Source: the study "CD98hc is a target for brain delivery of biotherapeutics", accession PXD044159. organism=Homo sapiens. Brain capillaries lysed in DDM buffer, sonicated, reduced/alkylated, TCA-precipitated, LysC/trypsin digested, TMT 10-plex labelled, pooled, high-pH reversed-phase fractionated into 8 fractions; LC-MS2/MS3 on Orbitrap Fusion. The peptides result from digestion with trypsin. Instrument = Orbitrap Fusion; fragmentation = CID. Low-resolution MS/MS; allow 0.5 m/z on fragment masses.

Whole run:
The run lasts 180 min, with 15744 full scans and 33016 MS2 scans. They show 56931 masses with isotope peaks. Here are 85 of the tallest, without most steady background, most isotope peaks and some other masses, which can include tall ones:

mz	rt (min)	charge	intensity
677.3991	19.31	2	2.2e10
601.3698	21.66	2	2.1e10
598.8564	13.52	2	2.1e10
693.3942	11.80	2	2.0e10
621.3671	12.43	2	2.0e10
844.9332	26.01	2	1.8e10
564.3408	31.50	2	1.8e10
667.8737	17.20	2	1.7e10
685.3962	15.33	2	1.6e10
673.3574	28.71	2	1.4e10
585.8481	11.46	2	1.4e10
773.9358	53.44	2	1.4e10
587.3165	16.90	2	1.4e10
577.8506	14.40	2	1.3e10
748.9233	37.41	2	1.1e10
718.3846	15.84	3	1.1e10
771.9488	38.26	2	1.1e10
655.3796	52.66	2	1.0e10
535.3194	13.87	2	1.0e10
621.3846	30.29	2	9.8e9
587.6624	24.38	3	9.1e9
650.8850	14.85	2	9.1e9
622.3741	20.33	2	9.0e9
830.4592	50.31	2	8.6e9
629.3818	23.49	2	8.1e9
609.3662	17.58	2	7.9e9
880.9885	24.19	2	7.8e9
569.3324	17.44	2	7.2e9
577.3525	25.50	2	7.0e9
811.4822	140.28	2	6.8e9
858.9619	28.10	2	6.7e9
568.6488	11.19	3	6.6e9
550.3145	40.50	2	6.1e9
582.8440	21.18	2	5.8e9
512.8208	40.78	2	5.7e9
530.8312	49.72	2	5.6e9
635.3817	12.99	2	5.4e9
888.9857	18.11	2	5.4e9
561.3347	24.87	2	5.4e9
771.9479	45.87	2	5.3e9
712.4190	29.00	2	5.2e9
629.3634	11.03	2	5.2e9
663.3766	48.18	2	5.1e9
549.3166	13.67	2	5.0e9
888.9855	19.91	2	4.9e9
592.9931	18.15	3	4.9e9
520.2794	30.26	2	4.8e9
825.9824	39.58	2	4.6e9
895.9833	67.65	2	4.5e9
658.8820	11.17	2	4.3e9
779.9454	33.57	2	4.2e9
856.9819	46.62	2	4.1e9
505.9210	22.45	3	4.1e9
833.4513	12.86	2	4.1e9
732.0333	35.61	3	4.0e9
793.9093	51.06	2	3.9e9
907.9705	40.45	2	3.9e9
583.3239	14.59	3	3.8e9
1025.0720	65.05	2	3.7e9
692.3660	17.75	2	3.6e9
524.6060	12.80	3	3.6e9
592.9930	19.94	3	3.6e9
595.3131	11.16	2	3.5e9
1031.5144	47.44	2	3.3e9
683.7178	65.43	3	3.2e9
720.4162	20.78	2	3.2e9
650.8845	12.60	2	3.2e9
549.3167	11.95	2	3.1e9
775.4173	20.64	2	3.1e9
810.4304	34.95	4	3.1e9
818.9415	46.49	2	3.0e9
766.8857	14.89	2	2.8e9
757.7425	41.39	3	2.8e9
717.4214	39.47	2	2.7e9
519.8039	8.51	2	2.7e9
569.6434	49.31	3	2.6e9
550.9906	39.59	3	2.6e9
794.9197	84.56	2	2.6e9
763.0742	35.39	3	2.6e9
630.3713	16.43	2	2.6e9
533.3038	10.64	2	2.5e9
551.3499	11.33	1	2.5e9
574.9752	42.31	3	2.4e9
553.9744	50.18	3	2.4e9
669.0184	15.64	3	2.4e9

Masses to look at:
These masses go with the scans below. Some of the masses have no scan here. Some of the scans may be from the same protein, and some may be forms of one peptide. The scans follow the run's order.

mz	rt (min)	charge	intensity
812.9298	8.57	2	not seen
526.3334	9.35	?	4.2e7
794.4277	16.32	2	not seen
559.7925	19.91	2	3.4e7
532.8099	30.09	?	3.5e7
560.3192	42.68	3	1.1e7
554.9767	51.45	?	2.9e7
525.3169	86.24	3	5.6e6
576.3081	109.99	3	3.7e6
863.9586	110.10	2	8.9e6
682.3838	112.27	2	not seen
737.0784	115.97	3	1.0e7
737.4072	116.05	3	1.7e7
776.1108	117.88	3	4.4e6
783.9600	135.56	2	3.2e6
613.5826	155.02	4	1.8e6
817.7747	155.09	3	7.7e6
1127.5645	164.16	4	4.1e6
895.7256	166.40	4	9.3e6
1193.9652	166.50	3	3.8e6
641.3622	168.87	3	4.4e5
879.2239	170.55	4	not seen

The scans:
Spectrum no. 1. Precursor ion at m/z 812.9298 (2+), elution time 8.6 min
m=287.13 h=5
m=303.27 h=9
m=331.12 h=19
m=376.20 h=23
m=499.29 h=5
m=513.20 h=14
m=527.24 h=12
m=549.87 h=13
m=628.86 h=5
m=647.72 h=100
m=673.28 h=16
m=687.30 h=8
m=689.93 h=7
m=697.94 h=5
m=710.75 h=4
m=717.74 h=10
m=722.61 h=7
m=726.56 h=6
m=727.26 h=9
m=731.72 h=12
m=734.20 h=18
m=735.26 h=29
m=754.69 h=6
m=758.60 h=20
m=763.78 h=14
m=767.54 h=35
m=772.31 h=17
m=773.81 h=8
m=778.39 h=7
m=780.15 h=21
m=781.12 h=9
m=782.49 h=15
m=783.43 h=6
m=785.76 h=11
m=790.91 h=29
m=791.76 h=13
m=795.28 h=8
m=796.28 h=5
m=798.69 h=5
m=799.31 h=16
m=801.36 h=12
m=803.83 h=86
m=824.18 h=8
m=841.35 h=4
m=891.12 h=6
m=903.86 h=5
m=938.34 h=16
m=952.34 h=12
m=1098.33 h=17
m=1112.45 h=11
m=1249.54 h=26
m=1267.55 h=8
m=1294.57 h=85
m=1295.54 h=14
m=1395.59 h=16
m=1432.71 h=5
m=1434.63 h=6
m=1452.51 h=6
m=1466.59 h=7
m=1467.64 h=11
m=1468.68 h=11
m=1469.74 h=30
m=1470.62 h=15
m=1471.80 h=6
Identified fragments: {"376.20": "y1", "513.20": "y2", "673.28": "y3", "801.36": "y4", "938.34": "y5", "1098.33": "y6", "549.87": "y6^2+", "1294.57": "y8", "647.72": "y8^2+", "331.12": "b1", "527.24": "b3", "687.30": "b4", "952.34": "b6", "1112.45": "b7", "1249.54": "b8", "303.27": "a1", "499.29": "a3", "803.83": "precursor-H2O^2+", "1295.54": "y8 isotope"}
Assignment: (+229.16)-TPVC(+57.02)HQC(+57.02)HK(+229.16)
ID confidence: 99%
Source protein: PDZ and LIM domain protein 7 (PDLIM7, Q9NR12)

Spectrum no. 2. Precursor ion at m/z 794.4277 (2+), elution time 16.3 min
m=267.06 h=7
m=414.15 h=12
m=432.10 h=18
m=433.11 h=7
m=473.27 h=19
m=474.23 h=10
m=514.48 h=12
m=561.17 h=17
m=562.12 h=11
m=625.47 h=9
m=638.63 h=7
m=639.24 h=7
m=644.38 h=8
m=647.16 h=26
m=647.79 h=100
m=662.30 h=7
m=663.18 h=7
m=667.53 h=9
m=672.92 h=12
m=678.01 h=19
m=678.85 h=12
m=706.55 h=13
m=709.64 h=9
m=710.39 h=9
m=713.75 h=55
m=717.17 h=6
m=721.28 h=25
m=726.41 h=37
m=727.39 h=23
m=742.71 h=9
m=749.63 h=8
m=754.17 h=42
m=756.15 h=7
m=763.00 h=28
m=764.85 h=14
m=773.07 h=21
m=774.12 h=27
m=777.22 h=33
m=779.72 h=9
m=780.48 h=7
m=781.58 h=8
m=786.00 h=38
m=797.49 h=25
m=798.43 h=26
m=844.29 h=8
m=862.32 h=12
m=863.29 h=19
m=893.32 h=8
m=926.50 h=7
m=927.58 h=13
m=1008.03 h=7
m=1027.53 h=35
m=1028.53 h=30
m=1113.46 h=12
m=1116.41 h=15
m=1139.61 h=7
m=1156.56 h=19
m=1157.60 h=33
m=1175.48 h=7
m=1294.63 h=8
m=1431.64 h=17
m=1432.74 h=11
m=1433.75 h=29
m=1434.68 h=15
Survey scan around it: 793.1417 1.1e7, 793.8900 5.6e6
Identified fragments: {"473.27": "y2", "726.41": "y4", "797.49": "y5", "926.50": "y6", "1027.53": "y7", "514.48": "y7^2+", "1156.56": "y8", "647.79": "y9^2+", "721.28": "y10^2+", "432.10": "b3", "561.17": "b4", "662.30": "b5", "862.32": "b7", "1139.61": "y8-NH3", "414.15": "b3-H2O", "644.38": "b5-H2O", "844.29": "b7-H2O", "267.06": "a2"}
Assignment: FFHETEAPRPK(+229.16)
ID confidence: 99%
Source protein: NADH dehydrogenase [ubiquinone] 1 alpha subcomplex subunit 6 (NDUFA6, P56556)

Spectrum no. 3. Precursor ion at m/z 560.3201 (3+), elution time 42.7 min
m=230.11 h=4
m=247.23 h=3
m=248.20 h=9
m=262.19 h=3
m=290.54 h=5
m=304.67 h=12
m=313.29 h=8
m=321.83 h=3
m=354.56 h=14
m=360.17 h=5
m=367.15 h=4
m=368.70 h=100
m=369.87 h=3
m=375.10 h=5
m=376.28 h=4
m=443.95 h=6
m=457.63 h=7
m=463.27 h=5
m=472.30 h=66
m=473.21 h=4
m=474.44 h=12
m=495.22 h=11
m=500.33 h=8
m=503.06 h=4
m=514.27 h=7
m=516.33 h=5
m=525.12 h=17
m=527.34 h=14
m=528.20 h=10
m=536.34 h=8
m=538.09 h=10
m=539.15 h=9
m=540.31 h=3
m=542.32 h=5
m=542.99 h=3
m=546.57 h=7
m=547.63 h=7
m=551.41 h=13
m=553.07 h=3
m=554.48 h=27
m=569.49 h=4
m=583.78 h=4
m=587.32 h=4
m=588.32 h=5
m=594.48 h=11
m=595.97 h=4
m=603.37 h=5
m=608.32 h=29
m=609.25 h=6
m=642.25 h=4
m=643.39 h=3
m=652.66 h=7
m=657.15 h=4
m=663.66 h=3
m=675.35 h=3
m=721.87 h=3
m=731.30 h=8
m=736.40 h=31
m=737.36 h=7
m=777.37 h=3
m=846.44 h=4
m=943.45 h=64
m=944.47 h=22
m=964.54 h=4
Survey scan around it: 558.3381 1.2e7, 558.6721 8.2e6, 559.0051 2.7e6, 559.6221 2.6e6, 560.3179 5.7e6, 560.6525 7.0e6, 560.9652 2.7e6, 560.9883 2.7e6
Identified fragments: {"262.19": "y2", "375.10": "y3", "587.32": "y5", "731.30": "y7", "846.44": "y8", "943.45": "y9", "472.30": "y9^2+", "536.34": "y10^2+", "367.15": "b1", "495.22": "b2", "248.20": "b2^2+", "608.32": "b3", "304.67": "b3^2+", "736.40": "b4", "368.70": "b4^2+", "603.37": "b9^2+", "527.34": "y10-H2O^2+", "594.48": "b9-H2O^2+", "474.44": "y4 or b6^2+", "554.48": "precursor-H2O^3+", "609.25": "b3 isotope", "737.36": "b4 isotope", "944.47": "y9 isotope"}
Assignment: (+229.16)-HQLQPDGSLVISR
ID confidence: 99%
Source protein: Papilin (PAPLN, O95428)

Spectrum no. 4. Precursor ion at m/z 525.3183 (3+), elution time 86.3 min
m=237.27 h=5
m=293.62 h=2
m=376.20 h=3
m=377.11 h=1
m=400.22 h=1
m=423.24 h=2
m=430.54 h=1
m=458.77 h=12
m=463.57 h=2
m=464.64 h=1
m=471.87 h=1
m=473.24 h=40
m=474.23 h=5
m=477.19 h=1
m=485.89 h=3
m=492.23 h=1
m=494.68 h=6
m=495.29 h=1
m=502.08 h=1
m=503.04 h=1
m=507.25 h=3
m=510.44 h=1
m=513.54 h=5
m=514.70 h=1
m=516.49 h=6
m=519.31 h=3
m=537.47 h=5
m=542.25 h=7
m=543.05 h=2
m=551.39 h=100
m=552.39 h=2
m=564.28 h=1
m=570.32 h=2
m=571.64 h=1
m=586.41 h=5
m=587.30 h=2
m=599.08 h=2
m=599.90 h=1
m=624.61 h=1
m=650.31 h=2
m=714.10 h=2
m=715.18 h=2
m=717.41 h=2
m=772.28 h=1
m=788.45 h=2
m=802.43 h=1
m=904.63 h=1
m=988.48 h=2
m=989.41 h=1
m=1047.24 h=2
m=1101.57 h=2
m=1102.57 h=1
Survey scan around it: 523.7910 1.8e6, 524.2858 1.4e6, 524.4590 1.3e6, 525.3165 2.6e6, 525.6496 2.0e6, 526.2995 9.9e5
Identified fragments: {"376.20": "y1", "473.24": "y2", "237.27": "y2^2+", "586.41": "y3", "293.62": "y3^2+", "802.43": "y5", "458.77": "y6^2+", "988.48": "b6", "494.68": "b6^2+", "1101.57": "b7", "551.39": "b7^2+", "485.89": "b6-H2O^2+", "542.25": "b7-H2O^2+", "519.31": "precursor-H2O^3+", "474.23": "y2 isotope", "587.30": "y3 isotope", "989.41": "b6 isotope", "1102.57": "b7 isotope"}
Assignment: K(+229.16)WDLSELPK(+229.16)
ID confidence: 75%
Other contenders: (+229.16)-KWDLSELPK(+229.16) (10%)
The peaks do not settle the modification site.
Source protein: Probable ATP-dependent RNA helicase DDX17 (DDX17, Q92841)

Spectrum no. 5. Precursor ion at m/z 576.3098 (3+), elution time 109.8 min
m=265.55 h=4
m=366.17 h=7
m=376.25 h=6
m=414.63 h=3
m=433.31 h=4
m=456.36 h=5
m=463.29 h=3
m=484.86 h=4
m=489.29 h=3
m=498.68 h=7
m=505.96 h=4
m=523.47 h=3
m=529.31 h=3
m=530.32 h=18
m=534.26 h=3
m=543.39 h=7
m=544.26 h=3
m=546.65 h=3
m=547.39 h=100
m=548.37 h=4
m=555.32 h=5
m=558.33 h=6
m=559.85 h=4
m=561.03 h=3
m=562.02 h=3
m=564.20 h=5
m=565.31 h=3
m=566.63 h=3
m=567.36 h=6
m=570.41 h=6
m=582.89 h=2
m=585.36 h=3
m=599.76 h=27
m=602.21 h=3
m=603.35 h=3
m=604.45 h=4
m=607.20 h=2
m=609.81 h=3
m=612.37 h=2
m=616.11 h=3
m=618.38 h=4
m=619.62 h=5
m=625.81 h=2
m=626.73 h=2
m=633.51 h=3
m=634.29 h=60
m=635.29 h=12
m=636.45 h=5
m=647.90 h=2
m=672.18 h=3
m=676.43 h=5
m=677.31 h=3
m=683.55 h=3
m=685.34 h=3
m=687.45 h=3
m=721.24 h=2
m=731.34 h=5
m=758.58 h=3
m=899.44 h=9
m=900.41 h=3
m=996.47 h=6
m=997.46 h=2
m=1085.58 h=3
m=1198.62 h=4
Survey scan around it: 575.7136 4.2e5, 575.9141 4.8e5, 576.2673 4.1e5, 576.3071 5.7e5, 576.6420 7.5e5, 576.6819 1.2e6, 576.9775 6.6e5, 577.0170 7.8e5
Identified fragments: {"489.29": "y3", "618.38": "y4", "899.44": "y7", "547.39": "y9^2+", "634.29": "b4", "555.32": "b9^2+", "635.29": "b4 isotope", "900.41": "y7 isotope"}
Assignment: (+229.16)-AEGFPPPAIEWQR
ID confidence: 99%
Source protein: Papilin (PAPLN, O95428)

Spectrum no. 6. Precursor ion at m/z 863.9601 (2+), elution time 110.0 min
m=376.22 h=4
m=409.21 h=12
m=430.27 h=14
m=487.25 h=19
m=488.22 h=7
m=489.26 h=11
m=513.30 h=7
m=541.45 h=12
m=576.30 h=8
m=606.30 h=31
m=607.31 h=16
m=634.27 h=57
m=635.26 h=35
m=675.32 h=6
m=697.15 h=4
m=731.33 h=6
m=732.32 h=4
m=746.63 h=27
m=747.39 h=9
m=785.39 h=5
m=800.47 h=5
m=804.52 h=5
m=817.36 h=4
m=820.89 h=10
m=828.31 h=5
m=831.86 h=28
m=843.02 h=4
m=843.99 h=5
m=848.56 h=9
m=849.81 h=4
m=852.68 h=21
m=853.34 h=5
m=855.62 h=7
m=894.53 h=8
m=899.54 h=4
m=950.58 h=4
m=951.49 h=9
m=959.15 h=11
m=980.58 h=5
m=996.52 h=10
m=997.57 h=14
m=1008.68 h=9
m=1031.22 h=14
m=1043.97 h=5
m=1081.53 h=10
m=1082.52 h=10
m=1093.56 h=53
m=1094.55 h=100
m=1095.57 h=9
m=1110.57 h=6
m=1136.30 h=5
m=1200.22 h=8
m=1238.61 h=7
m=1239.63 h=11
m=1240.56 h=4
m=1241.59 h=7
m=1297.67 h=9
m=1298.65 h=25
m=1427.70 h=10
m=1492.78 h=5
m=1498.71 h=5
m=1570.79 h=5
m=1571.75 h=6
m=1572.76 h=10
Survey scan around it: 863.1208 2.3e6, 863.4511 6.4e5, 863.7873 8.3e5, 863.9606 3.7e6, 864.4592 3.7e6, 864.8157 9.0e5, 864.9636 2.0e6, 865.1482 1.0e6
The same neutral mass as scan 5, in a different charge state and at about the same time. Recurring here: scan 5's b4, y3 and y7.
Identified fragments: {"489.26": "y3", "899.54": "y7", "1093.56": "y9", "1297.67": "y11", "430.27": "b2", "487.25": "b3", "634.27": "b4", "828.31": "b6", "1238.61": "b10", "785.39": "y6-NH3", "606.30": "a4", "800.47": "a6", "996.52": "y8 or b8", "488.22": "b3 isotope"}
Assignment: (+229.16)-AEGFPPPAIEWQR
ID confidence: 99%
Source protein: Papilin (PAPLN, O95428)

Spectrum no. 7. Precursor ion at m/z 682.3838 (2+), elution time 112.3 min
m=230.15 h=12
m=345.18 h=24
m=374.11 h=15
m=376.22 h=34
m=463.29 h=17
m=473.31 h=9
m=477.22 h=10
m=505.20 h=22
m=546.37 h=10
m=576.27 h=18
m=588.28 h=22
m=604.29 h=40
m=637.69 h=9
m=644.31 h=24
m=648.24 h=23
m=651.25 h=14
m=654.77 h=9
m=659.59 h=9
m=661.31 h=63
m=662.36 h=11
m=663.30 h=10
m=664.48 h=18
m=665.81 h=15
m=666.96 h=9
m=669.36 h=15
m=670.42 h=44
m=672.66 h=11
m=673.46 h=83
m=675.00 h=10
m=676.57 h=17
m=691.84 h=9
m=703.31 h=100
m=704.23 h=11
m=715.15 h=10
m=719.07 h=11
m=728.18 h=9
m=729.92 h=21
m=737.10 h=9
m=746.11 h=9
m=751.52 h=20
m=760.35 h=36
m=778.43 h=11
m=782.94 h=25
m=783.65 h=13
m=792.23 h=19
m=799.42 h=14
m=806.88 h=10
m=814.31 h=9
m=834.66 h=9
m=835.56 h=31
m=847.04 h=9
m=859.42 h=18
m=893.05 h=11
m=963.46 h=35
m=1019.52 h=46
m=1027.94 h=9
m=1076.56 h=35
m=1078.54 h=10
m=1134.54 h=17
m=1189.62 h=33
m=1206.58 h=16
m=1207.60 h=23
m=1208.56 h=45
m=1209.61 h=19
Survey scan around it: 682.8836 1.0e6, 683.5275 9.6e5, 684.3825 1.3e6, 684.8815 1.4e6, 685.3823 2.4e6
Identified fragments: {"661.31": "y5", "760.35": "y6", "859.42": "y7", "1019.52": "y8", "345.18": "b1", "505.20": "b2", "604.29": "b3", "703.31": "b4", "963.46": "b6", "1076.56": "b7", "1189.62": "b8", "644.31": "y5-NH3", "477.22": "a2", "576.27": "a3", "673.46": "precursor-H2O^2+", "662.36": "y5 isotope", "704.23": "b4 isotope"}
Assignment: (+229.16)-DC(+57.02)VVPYLLR
ID confidence: 99%
Source protein: Phosphatidylinositol 4-kinase alpha (PI4KA, P42356)

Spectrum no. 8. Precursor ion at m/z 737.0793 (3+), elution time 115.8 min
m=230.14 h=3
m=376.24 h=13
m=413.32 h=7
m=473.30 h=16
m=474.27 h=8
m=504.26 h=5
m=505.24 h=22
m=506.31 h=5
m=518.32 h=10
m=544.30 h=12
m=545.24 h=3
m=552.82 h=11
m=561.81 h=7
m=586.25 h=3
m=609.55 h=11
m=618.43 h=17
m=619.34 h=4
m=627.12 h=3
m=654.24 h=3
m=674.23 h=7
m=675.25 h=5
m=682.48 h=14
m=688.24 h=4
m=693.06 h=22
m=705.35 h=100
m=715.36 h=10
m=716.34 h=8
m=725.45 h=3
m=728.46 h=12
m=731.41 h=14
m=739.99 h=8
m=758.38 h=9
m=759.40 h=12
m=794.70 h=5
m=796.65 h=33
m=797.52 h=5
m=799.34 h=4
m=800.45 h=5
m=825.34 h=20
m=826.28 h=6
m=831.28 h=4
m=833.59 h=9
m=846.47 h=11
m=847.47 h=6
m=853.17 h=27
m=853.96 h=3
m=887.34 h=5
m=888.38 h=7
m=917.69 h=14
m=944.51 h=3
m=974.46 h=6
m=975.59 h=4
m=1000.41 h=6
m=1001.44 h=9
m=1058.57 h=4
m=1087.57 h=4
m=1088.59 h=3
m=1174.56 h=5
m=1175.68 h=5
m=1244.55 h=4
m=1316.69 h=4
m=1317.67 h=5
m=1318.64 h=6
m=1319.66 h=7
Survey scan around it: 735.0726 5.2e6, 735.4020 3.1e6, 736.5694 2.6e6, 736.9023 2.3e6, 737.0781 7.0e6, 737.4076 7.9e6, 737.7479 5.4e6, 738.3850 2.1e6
Identified fragments: {"376.24": "y1", "505.24": "y2", "731.41": "y4", "846.47": "y5", "974.46": "y6", "1087.57": "y7", "1174.56": "y8", "693.06": "y10^2+", "833.59": "y13^2+", "544.30": "b3", "688.24": "b5", "825.34": "b6", "413.32": "b6^2+", "518.32": "b8^2+", "561.81": "b9^2+", "682.48": "b11^2+", "739.99": "b12^2+", "796.65": "b13^2+", "853.17": "b14^2+", "917.69": "b15^2+", "552.82": "b9-H2O^2+", "609.55": "b10-H2O^2+", "618.43": "y3 or b10^2+", "506.31": "y2 isotope", "545.24": "b3 isotope", "826.28": "b6 isotope", "847.47": "y5 isotope", "975.59": "y6 isotope", "1088.59": "y7 isotope"}
Assignment: (+229.16)-AQDGSHPLSLQDLIEK(+229.16)
ID confidence: 99%
Source protein: Protein transport protein Sec31A (SEC31A, O94979)

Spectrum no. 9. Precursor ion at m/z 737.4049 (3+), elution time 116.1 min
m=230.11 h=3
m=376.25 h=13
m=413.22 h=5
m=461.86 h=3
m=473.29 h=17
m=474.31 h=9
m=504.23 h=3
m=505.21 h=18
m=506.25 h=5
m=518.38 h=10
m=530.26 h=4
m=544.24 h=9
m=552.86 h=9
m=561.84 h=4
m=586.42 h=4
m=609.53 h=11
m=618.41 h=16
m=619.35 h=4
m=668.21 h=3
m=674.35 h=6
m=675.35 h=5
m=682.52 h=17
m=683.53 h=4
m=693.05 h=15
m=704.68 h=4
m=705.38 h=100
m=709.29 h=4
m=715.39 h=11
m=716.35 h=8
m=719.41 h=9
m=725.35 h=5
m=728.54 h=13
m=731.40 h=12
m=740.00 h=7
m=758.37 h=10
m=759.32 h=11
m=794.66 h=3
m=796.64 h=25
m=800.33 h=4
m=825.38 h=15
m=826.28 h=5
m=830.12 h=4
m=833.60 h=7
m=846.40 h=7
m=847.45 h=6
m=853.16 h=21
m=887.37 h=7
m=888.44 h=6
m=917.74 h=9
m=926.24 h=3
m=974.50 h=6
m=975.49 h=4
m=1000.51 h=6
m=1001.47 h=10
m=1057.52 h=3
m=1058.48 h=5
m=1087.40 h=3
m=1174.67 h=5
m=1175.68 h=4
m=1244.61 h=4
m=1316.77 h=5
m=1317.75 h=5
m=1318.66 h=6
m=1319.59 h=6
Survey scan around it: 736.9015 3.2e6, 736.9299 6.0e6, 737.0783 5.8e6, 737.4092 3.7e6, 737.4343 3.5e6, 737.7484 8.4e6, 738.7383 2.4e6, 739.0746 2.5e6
Identified fragments: {"376.25": "y1", "505.21": "y2", "618.41": "y3", "846.40": "y5", "974.50": "y6", "1174.67": "y8", "693.05": "y10^2+", "833.60": "y13^2+", "544.24": "b3", "825.38": "b6", "413.22": "b6^2+", "461.86": "b7^2+", "518.38": "b8^2+", "561.84": "b9^2+", "682.52": "b11^2+", "740.00": "b12^2+", "853.16": "b14^2+", "917.74": "b15^2+", "552.86": "b9-H2O^2+", "609.53": "b10-H2O^2+", "796.64": "b13^2+ or y12-NH3^2+", "506.25": "y2 isotope", "619.35": "y3 isotope", "826.28": "b6 isotope", "975.49": "y6 isotope"}
Assignment: (+229.16)-AQDGSHPLSLQDLIEK(+229.16) selected as M+1
ID confidence: 75%
Other contenders: (+229.16)-AQDGSHPLSLQ(+0.98)DLIEK(+229.16) (10%)
Source protein: Protein transport protein Sec31A (SEC31A, O94979)

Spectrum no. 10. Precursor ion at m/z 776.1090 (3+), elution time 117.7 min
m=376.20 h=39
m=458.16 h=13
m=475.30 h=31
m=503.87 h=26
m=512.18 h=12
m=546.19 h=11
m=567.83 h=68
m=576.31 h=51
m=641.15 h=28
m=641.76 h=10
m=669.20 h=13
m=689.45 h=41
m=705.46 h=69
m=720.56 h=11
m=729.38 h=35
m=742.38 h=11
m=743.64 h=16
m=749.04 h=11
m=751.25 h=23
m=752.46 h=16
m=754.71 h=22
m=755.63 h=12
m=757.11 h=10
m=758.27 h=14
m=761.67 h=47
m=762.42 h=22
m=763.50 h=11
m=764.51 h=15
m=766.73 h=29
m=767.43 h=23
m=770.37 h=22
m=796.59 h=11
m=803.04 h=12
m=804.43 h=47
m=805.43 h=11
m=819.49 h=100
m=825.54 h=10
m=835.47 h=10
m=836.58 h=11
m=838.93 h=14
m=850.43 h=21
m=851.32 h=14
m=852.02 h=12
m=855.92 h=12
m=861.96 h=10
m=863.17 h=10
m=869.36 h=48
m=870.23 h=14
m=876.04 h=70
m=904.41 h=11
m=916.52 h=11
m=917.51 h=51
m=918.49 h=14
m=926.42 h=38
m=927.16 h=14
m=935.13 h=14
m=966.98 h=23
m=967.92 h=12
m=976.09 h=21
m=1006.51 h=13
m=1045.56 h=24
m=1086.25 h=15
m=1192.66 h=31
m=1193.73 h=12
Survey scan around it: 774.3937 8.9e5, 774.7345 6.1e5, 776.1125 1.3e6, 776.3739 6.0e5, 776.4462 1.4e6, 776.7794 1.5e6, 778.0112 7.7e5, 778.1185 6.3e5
Identified fragments: {"376.20": "y1", "475.30": "y2", "576.31": "y3", "689.45": "y4", "804.43": "y5", "917.51": "y6", "1045.56": "y7", "1192.66": "y8", "729.38": "y10^2+", "935.13": "y14^2+", "770.37": "b5", "869.36": "b6", "1006.51": "b7", "503.87": "b7^2+", "567.83": "b8^2+", "641.76": "b9^2+", "705.46": "b10^2+", "761.67": "b11^2+", "819.49": "b12^2+", "876.04": "b13^2+", "926.42": "b14^2+", "966.98": "b15-H2O^2+", "742.38": "a5", "805.43": "y5 isotope", "870.23": "b6 isotope", "918.49": "y6 isotope", "1193.73": "y8 isotope"}
Assignment: (+229.16)-EVPNTVHQFQLDITVK(+229.16)
ID confidence: 99%
Source protein: NADH dehydrogenase [ubiquinone] 1 alpha subcomplex subunit 6 (NDUFA6, P56556)

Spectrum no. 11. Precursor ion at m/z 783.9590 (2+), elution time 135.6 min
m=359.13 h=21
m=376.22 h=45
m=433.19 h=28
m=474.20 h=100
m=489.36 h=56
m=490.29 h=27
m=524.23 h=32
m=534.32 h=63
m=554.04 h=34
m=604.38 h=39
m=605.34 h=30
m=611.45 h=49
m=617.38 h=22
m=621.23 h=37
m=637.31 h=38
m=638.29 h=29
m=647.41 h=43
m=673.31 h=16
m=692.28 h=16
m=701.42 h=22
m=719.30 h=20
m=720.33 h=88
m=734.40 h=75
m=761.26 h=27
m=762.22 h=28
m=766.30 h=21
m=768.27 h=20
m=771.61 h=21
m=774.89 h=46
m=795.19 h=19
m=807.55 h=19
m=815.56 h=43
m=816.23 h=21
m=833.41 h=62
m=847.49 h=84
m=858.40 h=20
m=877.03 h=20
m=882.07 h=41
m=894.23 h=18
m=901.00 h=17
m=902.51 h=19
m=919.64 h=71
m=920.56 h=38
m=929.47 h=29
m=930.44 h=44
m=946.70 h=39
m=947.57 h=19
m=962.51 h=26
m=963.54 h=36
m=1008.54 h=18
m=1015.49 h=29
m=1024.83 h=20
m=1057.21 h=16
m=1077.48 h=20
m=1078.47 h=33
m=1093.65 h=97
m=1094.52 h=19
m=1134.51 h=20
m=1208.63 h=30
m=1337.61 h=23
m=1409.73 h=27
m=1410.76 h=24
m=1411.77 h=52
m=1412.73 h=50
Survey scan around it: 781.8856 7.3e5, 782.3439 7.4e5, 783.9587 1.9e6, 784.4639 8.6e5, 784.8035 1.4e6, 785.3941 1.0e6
Identified fragments: {"376.22": "y1", "433.19": "y2", "534.32": "y3", "647.41": "y4", "734.40": "y5", "847.49": "y6", "946.70": "y7", "1093.65": "y8", "1208.63": "y9", "359.13": "b1", "474.20": "b2", "621.23": "b3", "720.33": "b4", "833.41": "b5", "1134.51": "b8", "902.51": "b6-H2O", "1015.49": "b7-H2O", "692.28": "a4", "774.89": "precursor-H2O^2+", "947.57": "y7 isotope", "1094.52": "y8 isotope"}
Assignment: (+229.16)-EDFVLSITGK(+229.16)
ID confidence: 99%
Source protein: Nuclear factor 1 C-type (NFIC, P08651)

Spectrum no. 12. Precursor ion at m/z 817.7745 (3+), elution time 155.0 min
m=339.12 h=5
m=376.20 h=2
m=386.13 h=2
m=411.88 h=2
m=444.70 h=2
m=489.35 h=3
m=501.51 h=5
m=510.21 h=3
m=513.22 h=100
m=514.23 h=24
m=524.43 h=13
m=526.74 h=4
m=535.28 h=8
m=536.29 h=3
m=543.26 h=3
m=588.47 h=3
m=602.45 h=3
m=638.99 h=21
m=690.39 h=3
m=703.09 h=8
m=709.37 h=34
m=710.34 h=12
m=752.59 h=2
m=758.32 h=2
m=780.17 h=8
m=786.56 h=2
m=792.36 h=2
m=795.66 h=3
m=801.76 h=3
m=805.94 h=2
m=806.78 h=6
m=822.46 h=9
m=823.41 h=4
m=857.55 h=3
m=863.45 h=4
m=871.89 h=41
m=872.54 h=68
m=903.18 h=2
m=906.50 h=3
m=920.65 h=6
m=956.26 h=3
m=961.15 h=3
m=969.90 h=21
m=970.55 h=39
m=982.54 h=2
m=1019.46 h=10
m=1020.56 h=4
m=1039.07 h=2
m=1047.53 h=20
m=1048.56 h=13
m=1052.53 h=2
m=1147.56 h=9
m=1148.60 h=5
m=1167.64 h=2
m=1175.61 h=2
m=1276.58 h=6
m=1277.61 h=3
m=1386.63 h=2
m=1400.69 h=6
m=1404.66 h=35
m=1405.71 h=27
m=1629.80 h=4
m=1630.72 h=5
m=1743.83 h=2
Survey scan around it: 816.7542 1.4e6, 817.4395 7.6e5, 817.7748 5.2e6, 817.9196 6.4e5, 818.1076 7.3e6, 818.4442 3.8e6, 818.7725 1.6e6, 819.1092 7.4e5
Identified fragments: {"513.22": "y5", "709.37": "y7", "822.46": "y8", "1047.53": "y11", "524.43": "y11^2+", "1175.61": "y12", "588.47": "y12^2+", "543.26": "b3", "690.39": "b4", "906.50": "b6", "1019.46": "b7", "1147.56": "b8", "1276.58": "b9", "638.99": "b9^2+", "1404.66": "b10", "1629.80": "b13", "871.89": "b14^2+", "920.65": "b15^2+", "969.90": "b16^2+", "1743.83": "y17-H2O", "1386.63": "b10-H2O", "961.15": "b16-H2O^2+", "514.23": "y5 isotope", "710.34": "y7 isotope", "823.41": "y8 isotope", "1020.56": "b7 isotope", "1048.56": "y11 isotope", "1148.60": "b8 isotope", "1277.61": "b9 isotope", "1405.71": "b10 isotope"}
Assignment: (+229.16)-AELFESLQEQPGALPVPGPSR
ID confidence: 99%
Source protein: DENN domain-containing protein 4B (DENND4B, O75064)

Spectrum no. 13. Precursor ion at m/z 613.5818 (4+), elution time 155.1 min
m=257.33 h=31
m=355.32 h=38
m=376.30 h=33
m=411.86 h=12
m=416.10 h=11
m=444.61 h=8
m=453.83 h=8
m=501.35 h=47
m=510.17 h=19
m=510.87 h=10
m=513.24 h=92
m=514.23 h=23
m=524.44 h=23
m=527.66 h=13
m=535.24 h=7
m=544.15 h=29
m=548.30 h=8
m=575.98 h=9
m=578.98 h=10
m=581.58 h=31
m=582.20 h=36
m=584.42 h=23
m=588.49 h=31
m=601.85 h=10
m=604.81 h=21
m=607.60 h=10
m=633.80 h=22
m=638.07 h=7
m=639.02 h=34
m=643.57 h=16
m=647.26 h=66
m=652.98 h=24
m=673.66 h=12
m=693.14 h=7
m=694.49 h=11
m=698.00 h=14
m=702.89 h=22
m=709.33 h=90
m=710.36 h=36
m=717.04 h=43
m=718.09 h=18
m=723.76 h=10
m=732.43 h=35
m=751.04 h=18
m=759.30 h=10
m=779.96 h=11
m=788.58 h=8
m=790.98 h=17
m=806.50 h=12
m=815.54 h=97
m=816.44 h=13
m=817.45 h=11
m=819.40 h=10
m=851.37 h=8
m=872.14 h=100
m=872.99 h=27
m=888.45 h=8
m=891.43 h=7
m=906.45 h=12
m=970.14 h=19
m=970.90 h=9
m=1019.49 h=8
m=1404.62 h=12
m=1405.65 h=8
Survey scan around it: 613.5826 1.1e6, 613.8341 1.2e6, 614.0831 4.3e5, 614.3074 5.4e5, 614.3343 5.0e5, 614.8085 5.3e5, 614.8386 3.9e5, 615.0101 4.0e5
Same neutral mass as scan 12, at another charge and at about the same time. Recurring here: that scan's b9^2+, b10, b14^2+, b16^2+, y5, y7, y11^2+ and y12^2+.
Identified fragments: {"416.10": "y4", "513.24": "y5", "257.33": "y5^2+", "709.33": "y7", "355.32": "y7^2+", "411.86": "y8^2+", "524.44": "y11^2+", "588.49": "y12^2+", "652.98": "y13^2+", "717.04": "y14^2+", "819.40": "b5", "906.45": "b6", "453.83": "b6^2+", "1019.49": "b7", "639.02": "b9^2+", "1404.62": "b10", "702.89": "b10^2+", "779.96": "b12^2+", "815.54": "b13^2+", "872.14": "b14^2+", "970.14": "b16^2+", "888.45": "b6-H2O", "806.50": "b13-H2O^2+", "514.23": "y5 isotope", "710.36": "y7 isotope", "1405.65": "b10 isotope"}
Assignment: (+229.16)-AELFESLQEQPGALPVPGPSR
ID confidence: 99%
Source protein: DENN domain-containing protein 4B (DENND4B, O75064)

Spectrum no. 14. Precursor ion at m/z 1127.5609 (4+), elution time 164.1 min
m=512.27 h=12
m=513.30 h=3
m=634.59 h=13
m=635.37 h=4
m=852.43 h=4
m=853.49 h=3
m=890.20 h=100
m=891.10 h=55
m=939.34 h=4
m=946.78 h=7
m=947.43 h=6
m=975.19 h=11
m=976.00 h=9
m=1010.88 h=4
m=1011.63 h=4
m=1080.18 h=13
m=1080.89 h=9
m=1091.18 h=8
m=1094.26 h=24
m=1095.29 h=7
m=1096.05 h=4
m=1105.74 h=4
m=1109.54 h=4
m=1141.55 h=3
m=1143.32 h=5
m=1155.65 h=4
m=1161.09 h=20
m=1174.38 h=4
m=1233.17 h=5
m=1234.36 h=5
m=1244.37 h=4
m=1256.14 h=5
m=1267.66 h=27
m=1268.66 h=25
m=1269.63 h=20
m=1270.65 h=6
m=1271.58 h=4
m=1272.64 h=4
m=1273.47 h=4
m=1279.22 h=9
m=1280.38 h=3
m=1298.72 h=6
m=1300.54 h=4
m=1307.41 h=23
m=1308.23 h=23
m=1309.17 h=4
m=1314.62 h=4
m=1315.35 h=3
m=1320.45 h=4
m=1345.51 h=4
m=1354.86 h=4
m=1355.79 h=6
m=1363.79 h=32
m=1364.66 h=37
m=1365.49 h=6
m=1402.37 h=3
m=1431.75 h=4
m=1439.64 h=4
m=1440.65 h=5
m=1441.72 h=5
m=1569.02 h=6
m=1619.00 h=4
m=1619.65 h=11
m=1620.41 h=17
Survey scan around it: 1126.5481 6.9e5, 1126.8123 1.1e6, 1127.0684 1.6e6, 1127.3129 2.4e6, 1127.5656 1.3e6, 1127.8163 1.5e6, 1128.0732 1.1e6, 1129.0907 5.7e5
Identified fragments: {"890.20": "y7", "1091.18": "y18^2+", "1155.65": "y19^2+", "1320.45": "y22^2+", "1619.00": "y28^2+", "852.43": "b5", "1141.55": "b8", "1439.64": "b12", "1307.41": "b23^2+", "1363.79": "b24^2+", "1440.65": "b26^2+", "1619.65": "b27^2+", "891.10": "y7 isotope"}
Assignment: (+229.16)-SVYC(+57.02)ISSDGAGIQEAVEEAEC(+57.02)AGLPGK(+229.16)PPAIQAC(+57.02)N(+0.98)LQR selected as M+2
ID confidence: 30%
Other contenders: (+229.16)-SVYC(+57.02)ISSDGAGIQ(+0.98)EAVEEAEC(+57.02)AGLPGK(+229.16)PPAIQAC(+57.02)NLQR selected as M+2 (25%); (+229.16)-SVYC(+57.02)ISSDGAGIQEAVEEAEC(+57.02)AGLPGK(+229.16)PPAIQ(+0.98)AC(+57.02)NLQR selected as M+2 (10%); (+229.16)-SVYC(+57.02)ISSDGAGIQEAVEEAEC(+57.02)AGLPGK(+229.16)PPAIQAC(+57.02)NLQR selected as M+3 (10%)
Either deamidation, or the instrument picked a heavier isotope.
Source protein: Papilin (PAPLN, O95428), if the peptide is right

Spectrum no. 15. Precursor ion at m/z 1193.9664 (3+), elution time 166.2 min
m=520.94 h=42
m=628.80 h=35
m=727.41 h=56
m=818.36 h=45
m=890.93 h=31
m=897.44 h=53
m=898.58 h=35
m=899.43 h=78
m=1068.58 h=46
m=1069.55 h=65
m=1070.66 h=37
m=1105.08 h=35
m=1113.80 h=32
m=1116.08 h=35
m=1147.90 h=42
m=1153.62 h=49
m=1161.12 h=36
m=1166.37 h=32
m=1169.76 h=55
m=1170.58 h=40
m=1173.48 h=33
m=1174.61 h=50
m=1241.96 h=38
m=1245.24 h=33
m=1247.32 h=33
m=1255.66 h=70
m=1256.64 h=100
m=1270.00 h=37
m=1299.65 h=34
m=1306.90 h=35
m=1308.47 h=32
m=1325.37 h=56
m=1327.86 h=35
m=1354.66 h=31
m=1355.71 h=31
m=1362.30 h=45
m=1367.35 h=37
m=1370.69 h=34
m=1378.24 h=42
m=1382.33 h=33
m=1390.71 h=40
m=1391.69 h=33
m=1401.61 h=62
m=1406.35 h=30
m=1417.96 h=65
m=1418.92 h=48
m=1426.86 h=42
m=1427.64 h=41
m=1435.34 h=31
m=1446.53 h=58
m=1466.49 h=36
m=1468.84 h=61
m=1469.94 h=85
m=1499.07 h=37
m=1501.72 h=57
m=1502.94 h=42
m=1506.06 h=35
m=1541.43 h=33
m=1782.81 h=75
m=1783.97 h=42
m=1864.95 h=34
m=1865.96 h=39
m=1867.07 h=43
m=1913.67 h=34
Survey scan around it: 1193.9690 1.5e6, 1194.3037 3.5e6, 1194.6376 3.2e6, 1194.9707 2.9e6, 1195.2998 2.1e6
Identified fragments: {"818.36": "y5", "1068.58": "y7", "1169.76": "y8", "1426.86": "y11", "899.43": "y15^2+", "1113.80": "y19^2+", "727.41": "b6", "897.44": "b8", "1069.55": "b10", "1255.66": "b11", "1354.66": "b12", "1782.81": "b16", "1325.37": "b25^2+", "1446.53": "b27^2+", "1256.64": "b24^2+ or y21^2+", "898.58": "b8 isotope", "1070.66": "b10 isotope", "1170.58": "y8 isotope", "1355.71": "b12 isotope", "1783.97": "b16 isotope"}
Assignment: (+229.16)-AAQAGVAVGDWVLSIDGENAGSLTHIEAQNK(+229.16)
ID confidence: 90%
Source protein: PDZ and LIM domain protein 7 (PDLIM7, Q9NR12)

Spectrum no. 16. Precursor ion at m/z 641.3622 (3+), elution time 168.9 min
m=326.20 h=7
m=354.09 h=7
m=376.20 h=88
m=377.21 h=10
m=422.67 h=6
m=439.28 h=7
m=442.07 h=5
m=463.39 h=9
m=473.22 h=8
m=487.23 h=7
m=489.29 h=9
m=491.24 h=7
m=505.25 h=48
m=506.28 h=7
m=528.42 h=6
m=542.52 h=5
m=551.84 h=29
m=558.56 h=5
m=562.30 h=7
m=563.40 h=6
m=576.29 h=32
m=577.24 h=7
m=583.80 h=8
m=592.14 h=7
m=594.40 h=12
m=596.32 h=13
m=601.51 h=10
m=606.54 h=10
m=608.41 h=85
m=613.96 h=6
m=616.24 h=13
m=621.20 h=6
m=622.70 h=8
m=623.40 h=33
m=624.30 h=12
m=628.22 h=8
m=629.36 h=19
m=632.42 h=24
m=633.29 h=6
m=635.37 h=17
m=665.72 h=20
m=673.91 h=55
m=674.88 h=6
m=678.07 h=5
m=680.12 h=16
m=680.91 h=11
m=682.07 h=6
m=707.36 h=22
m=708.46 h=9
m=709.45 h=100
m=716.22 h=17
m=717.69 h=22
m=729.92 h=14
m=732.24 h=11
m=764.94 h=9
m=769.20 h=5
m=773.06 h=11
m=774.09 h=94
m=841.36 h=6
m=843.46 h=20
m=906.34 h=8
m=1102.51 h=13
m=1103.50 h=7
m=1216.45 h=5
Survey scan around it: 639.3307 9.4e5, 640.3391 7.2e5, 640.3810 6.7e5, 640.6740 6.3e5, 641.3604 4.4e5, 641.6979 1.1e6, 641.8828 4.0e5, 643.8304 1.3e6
Identified fragments: {"376.20": "y1", "505.25": "y2", "576.29": "y3", "707.36": "y4", "354.09": "y4^2+", "1102.51": "b7", "551.84": "b7^2+", "608.41": "b8^2+", "673.91": "b9^2+", "709.45": "b10^2+", "774.09": "b11^2+", "764.94": "b11-H2O^2+", "635.37": "precursor-H2O^3+", "377.21": "y1 isotope", "506.28": "y2 isotope", "577.24": "y3 isotope", "708.46": "y4 isotope", "1103.50": "b7 isotope"}
Assignment: (+229.16)-LIQLM(+15.99)EEIMAEK(+229.16)
ID confidence: 90%
Source protein: Probable ATP-dependent RNA helicase DDX17 (DDX17, Q92841)

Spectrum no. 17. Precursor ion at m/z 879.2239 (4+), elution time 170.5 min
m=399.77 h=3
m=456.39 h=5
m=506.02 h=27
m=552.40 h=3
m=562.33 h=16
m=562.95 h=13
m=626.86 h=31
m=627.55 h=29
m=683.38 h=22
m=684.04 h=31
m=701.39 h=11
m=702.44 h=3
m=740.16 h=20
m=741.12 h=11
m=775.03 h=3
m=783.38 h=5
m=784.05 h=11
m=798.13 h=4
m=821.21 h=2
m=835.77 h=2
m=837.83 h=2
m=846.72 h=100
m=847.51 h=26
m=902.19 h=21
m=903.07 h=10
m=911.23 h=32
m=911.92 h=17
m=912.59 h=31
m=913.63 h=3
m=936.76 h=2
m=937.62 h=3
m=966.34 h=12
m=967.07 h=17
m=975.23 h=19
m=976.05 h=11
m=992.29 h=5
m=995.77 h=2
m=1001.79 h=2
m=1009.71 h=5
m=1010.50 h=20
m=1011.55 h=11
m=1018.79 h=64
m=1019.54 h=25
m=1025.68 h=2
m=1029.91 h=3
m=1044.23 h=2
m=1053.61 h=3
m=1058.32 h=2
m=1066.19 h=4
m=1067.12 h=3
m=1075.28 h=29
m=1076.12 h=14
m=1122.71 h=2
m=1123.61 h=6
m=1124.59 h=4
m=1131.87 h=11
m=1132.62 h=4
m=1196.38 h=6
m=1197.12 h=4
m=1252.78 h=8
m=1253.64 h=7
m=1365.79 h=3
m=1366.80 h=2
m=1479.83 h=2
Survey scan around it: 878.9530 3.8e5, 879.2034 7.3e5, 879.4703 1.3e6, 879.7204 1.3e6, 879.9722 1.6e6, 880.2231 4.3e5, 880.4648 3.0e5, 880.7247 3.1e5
Identified fragments: {"846.72": "y14^2+", "911.23": "y15^2+", "975.23": "y16^2+", "1018.79": "y17^2+", "1075.28": "y18^2+", "1131.87": "y19^2+", "1196.38": "y20^2+", "701.39": "b5", "1010.50": "b8", "506.02": "b8^2+", "1123.61": "b9", "562.33": "b9^2+", "626.86": "b10^2+", "1365.79": "b11", "911.92": "b15^2+", "1122.71": "y19-H2O^2+", "683.38": "b5-H2O or b11^2+", "1252.78": "y21^2+ or b10", "702.44": "b5 isotope", "1011.55": "b8 isotope", "1124.59": "b9 isotope", "1366.80": "b11 isotope"}
Assignment: (+229.16)-GPTSEPLVIELISQEPNPGVHYEYHLPLR
ID confidence: 99%
Source protein: Papilin (PAPLN, O95428)

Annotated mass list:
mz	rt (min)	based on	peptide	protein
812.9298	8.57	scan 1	(+229.16)-TPVC(+57.02)HQC(+57.02)HK(+229.16)	PDLIM7
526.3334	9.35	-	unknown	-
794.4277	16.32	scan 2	FFHETEAPRPK(+229.16)	NDUFA6
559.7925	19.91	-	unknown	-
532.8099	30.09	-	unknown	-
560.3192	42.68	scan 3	(+229.16)-HQLQPDGSLVISR	PAPLN
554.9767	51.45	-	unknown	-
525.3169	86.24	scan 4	K(+229.16)WDLSELPK(+229.16) (site uncertain)	DDX17
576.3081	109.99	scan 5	(+229.16)-AEGFPPPAIEWQR	PAPLN
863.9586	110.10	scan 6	(+229.16)-AEGFPPPAIEWQR	PAPLN
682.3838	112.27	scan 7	(+229.16)-DC(+57.02)VVPYLLR	PI4KA
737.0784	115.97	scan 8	(+229.16)-AQDGSHPLSLQDLIEK(+229.16)	SEC31A
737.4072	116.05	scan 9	(+229.16)-AQDGSHPLSLQDLIEK(+229.16) selected as M+1 (modification uncertain)	SEC31A
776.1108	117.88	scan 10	(+229.16)-EVPNTVHQFQLDITVK(+229.16)	NDUFA6
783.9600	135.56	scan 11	(+229.16)-EDFVLSITGK(+229.16)	NFIC
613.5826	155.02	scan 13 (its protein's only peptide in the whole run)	(+229.16)-AELFESLQEQPGALPVPGPSR	DENND4B (rests on one peptide)
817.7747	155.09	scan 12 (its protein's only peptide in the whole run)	(+229.16)-AELFESLQEQPGALPVPGPSR	DENND4B (rests on one peptide)
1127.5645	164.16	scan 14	(+229.16)-SVYC(+57.02)ISSDGAGIQEAVEEAEC(+57.02)AGLPGK(+229.16)PPAIQAC(+57.02)N(+0.98)LQR selected as M+2 (only a guess)	PAPLN, if the peptide is right
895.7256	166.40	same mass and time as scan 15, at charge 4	(+229.16)-AAQAGVAVGDWVLSIDGENAGSLTHIEAQNK(+229.16)	PDLIM7
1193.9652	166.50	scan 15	(+229.16)-AAQAGVAVGDWVLSIDGENAGSLTHIEAQNK(+229.16)	PDLIM7
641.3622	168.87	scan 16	(+229.16)-LIQLM(+15.99)EEIMAEK(+229.16)	DDX17
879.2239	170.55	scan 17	(+229.16)-GPTSEPLVIELISQEPNPGVHYEYHLPLR	PAPLN

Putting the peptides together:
- Scans 1 and 15: 2 peptides of PDZ and LIM domain protein 7 (PDLIM7, Q9NR12). These scans cover residues 39-69 and 279-287 of its 457 residues.
- Scans 2 and 10: 2 peptides of NADH dehydrogenase [ubiquinone] 1 alpha subcomplex subunit 6 (NDUFA6, P56556). These scans cover residues 42-57 and 106-116 of its 128 residues.
- Scans 3, 5, 6 and 17: 3 peptides of Papilin (PAPLN, O95428). These scans cover residues 272-300, 1067-1079 and 1089-1101 of its 1278 residues. Scan 14 may belong here too.
- Scans 4 and 16: 2 peptides of Probable ATP-dependent RNA helicase DDX17 (DDX17, Q92841). These scans cover residues 121-129 and 406-417 of its 729 residues.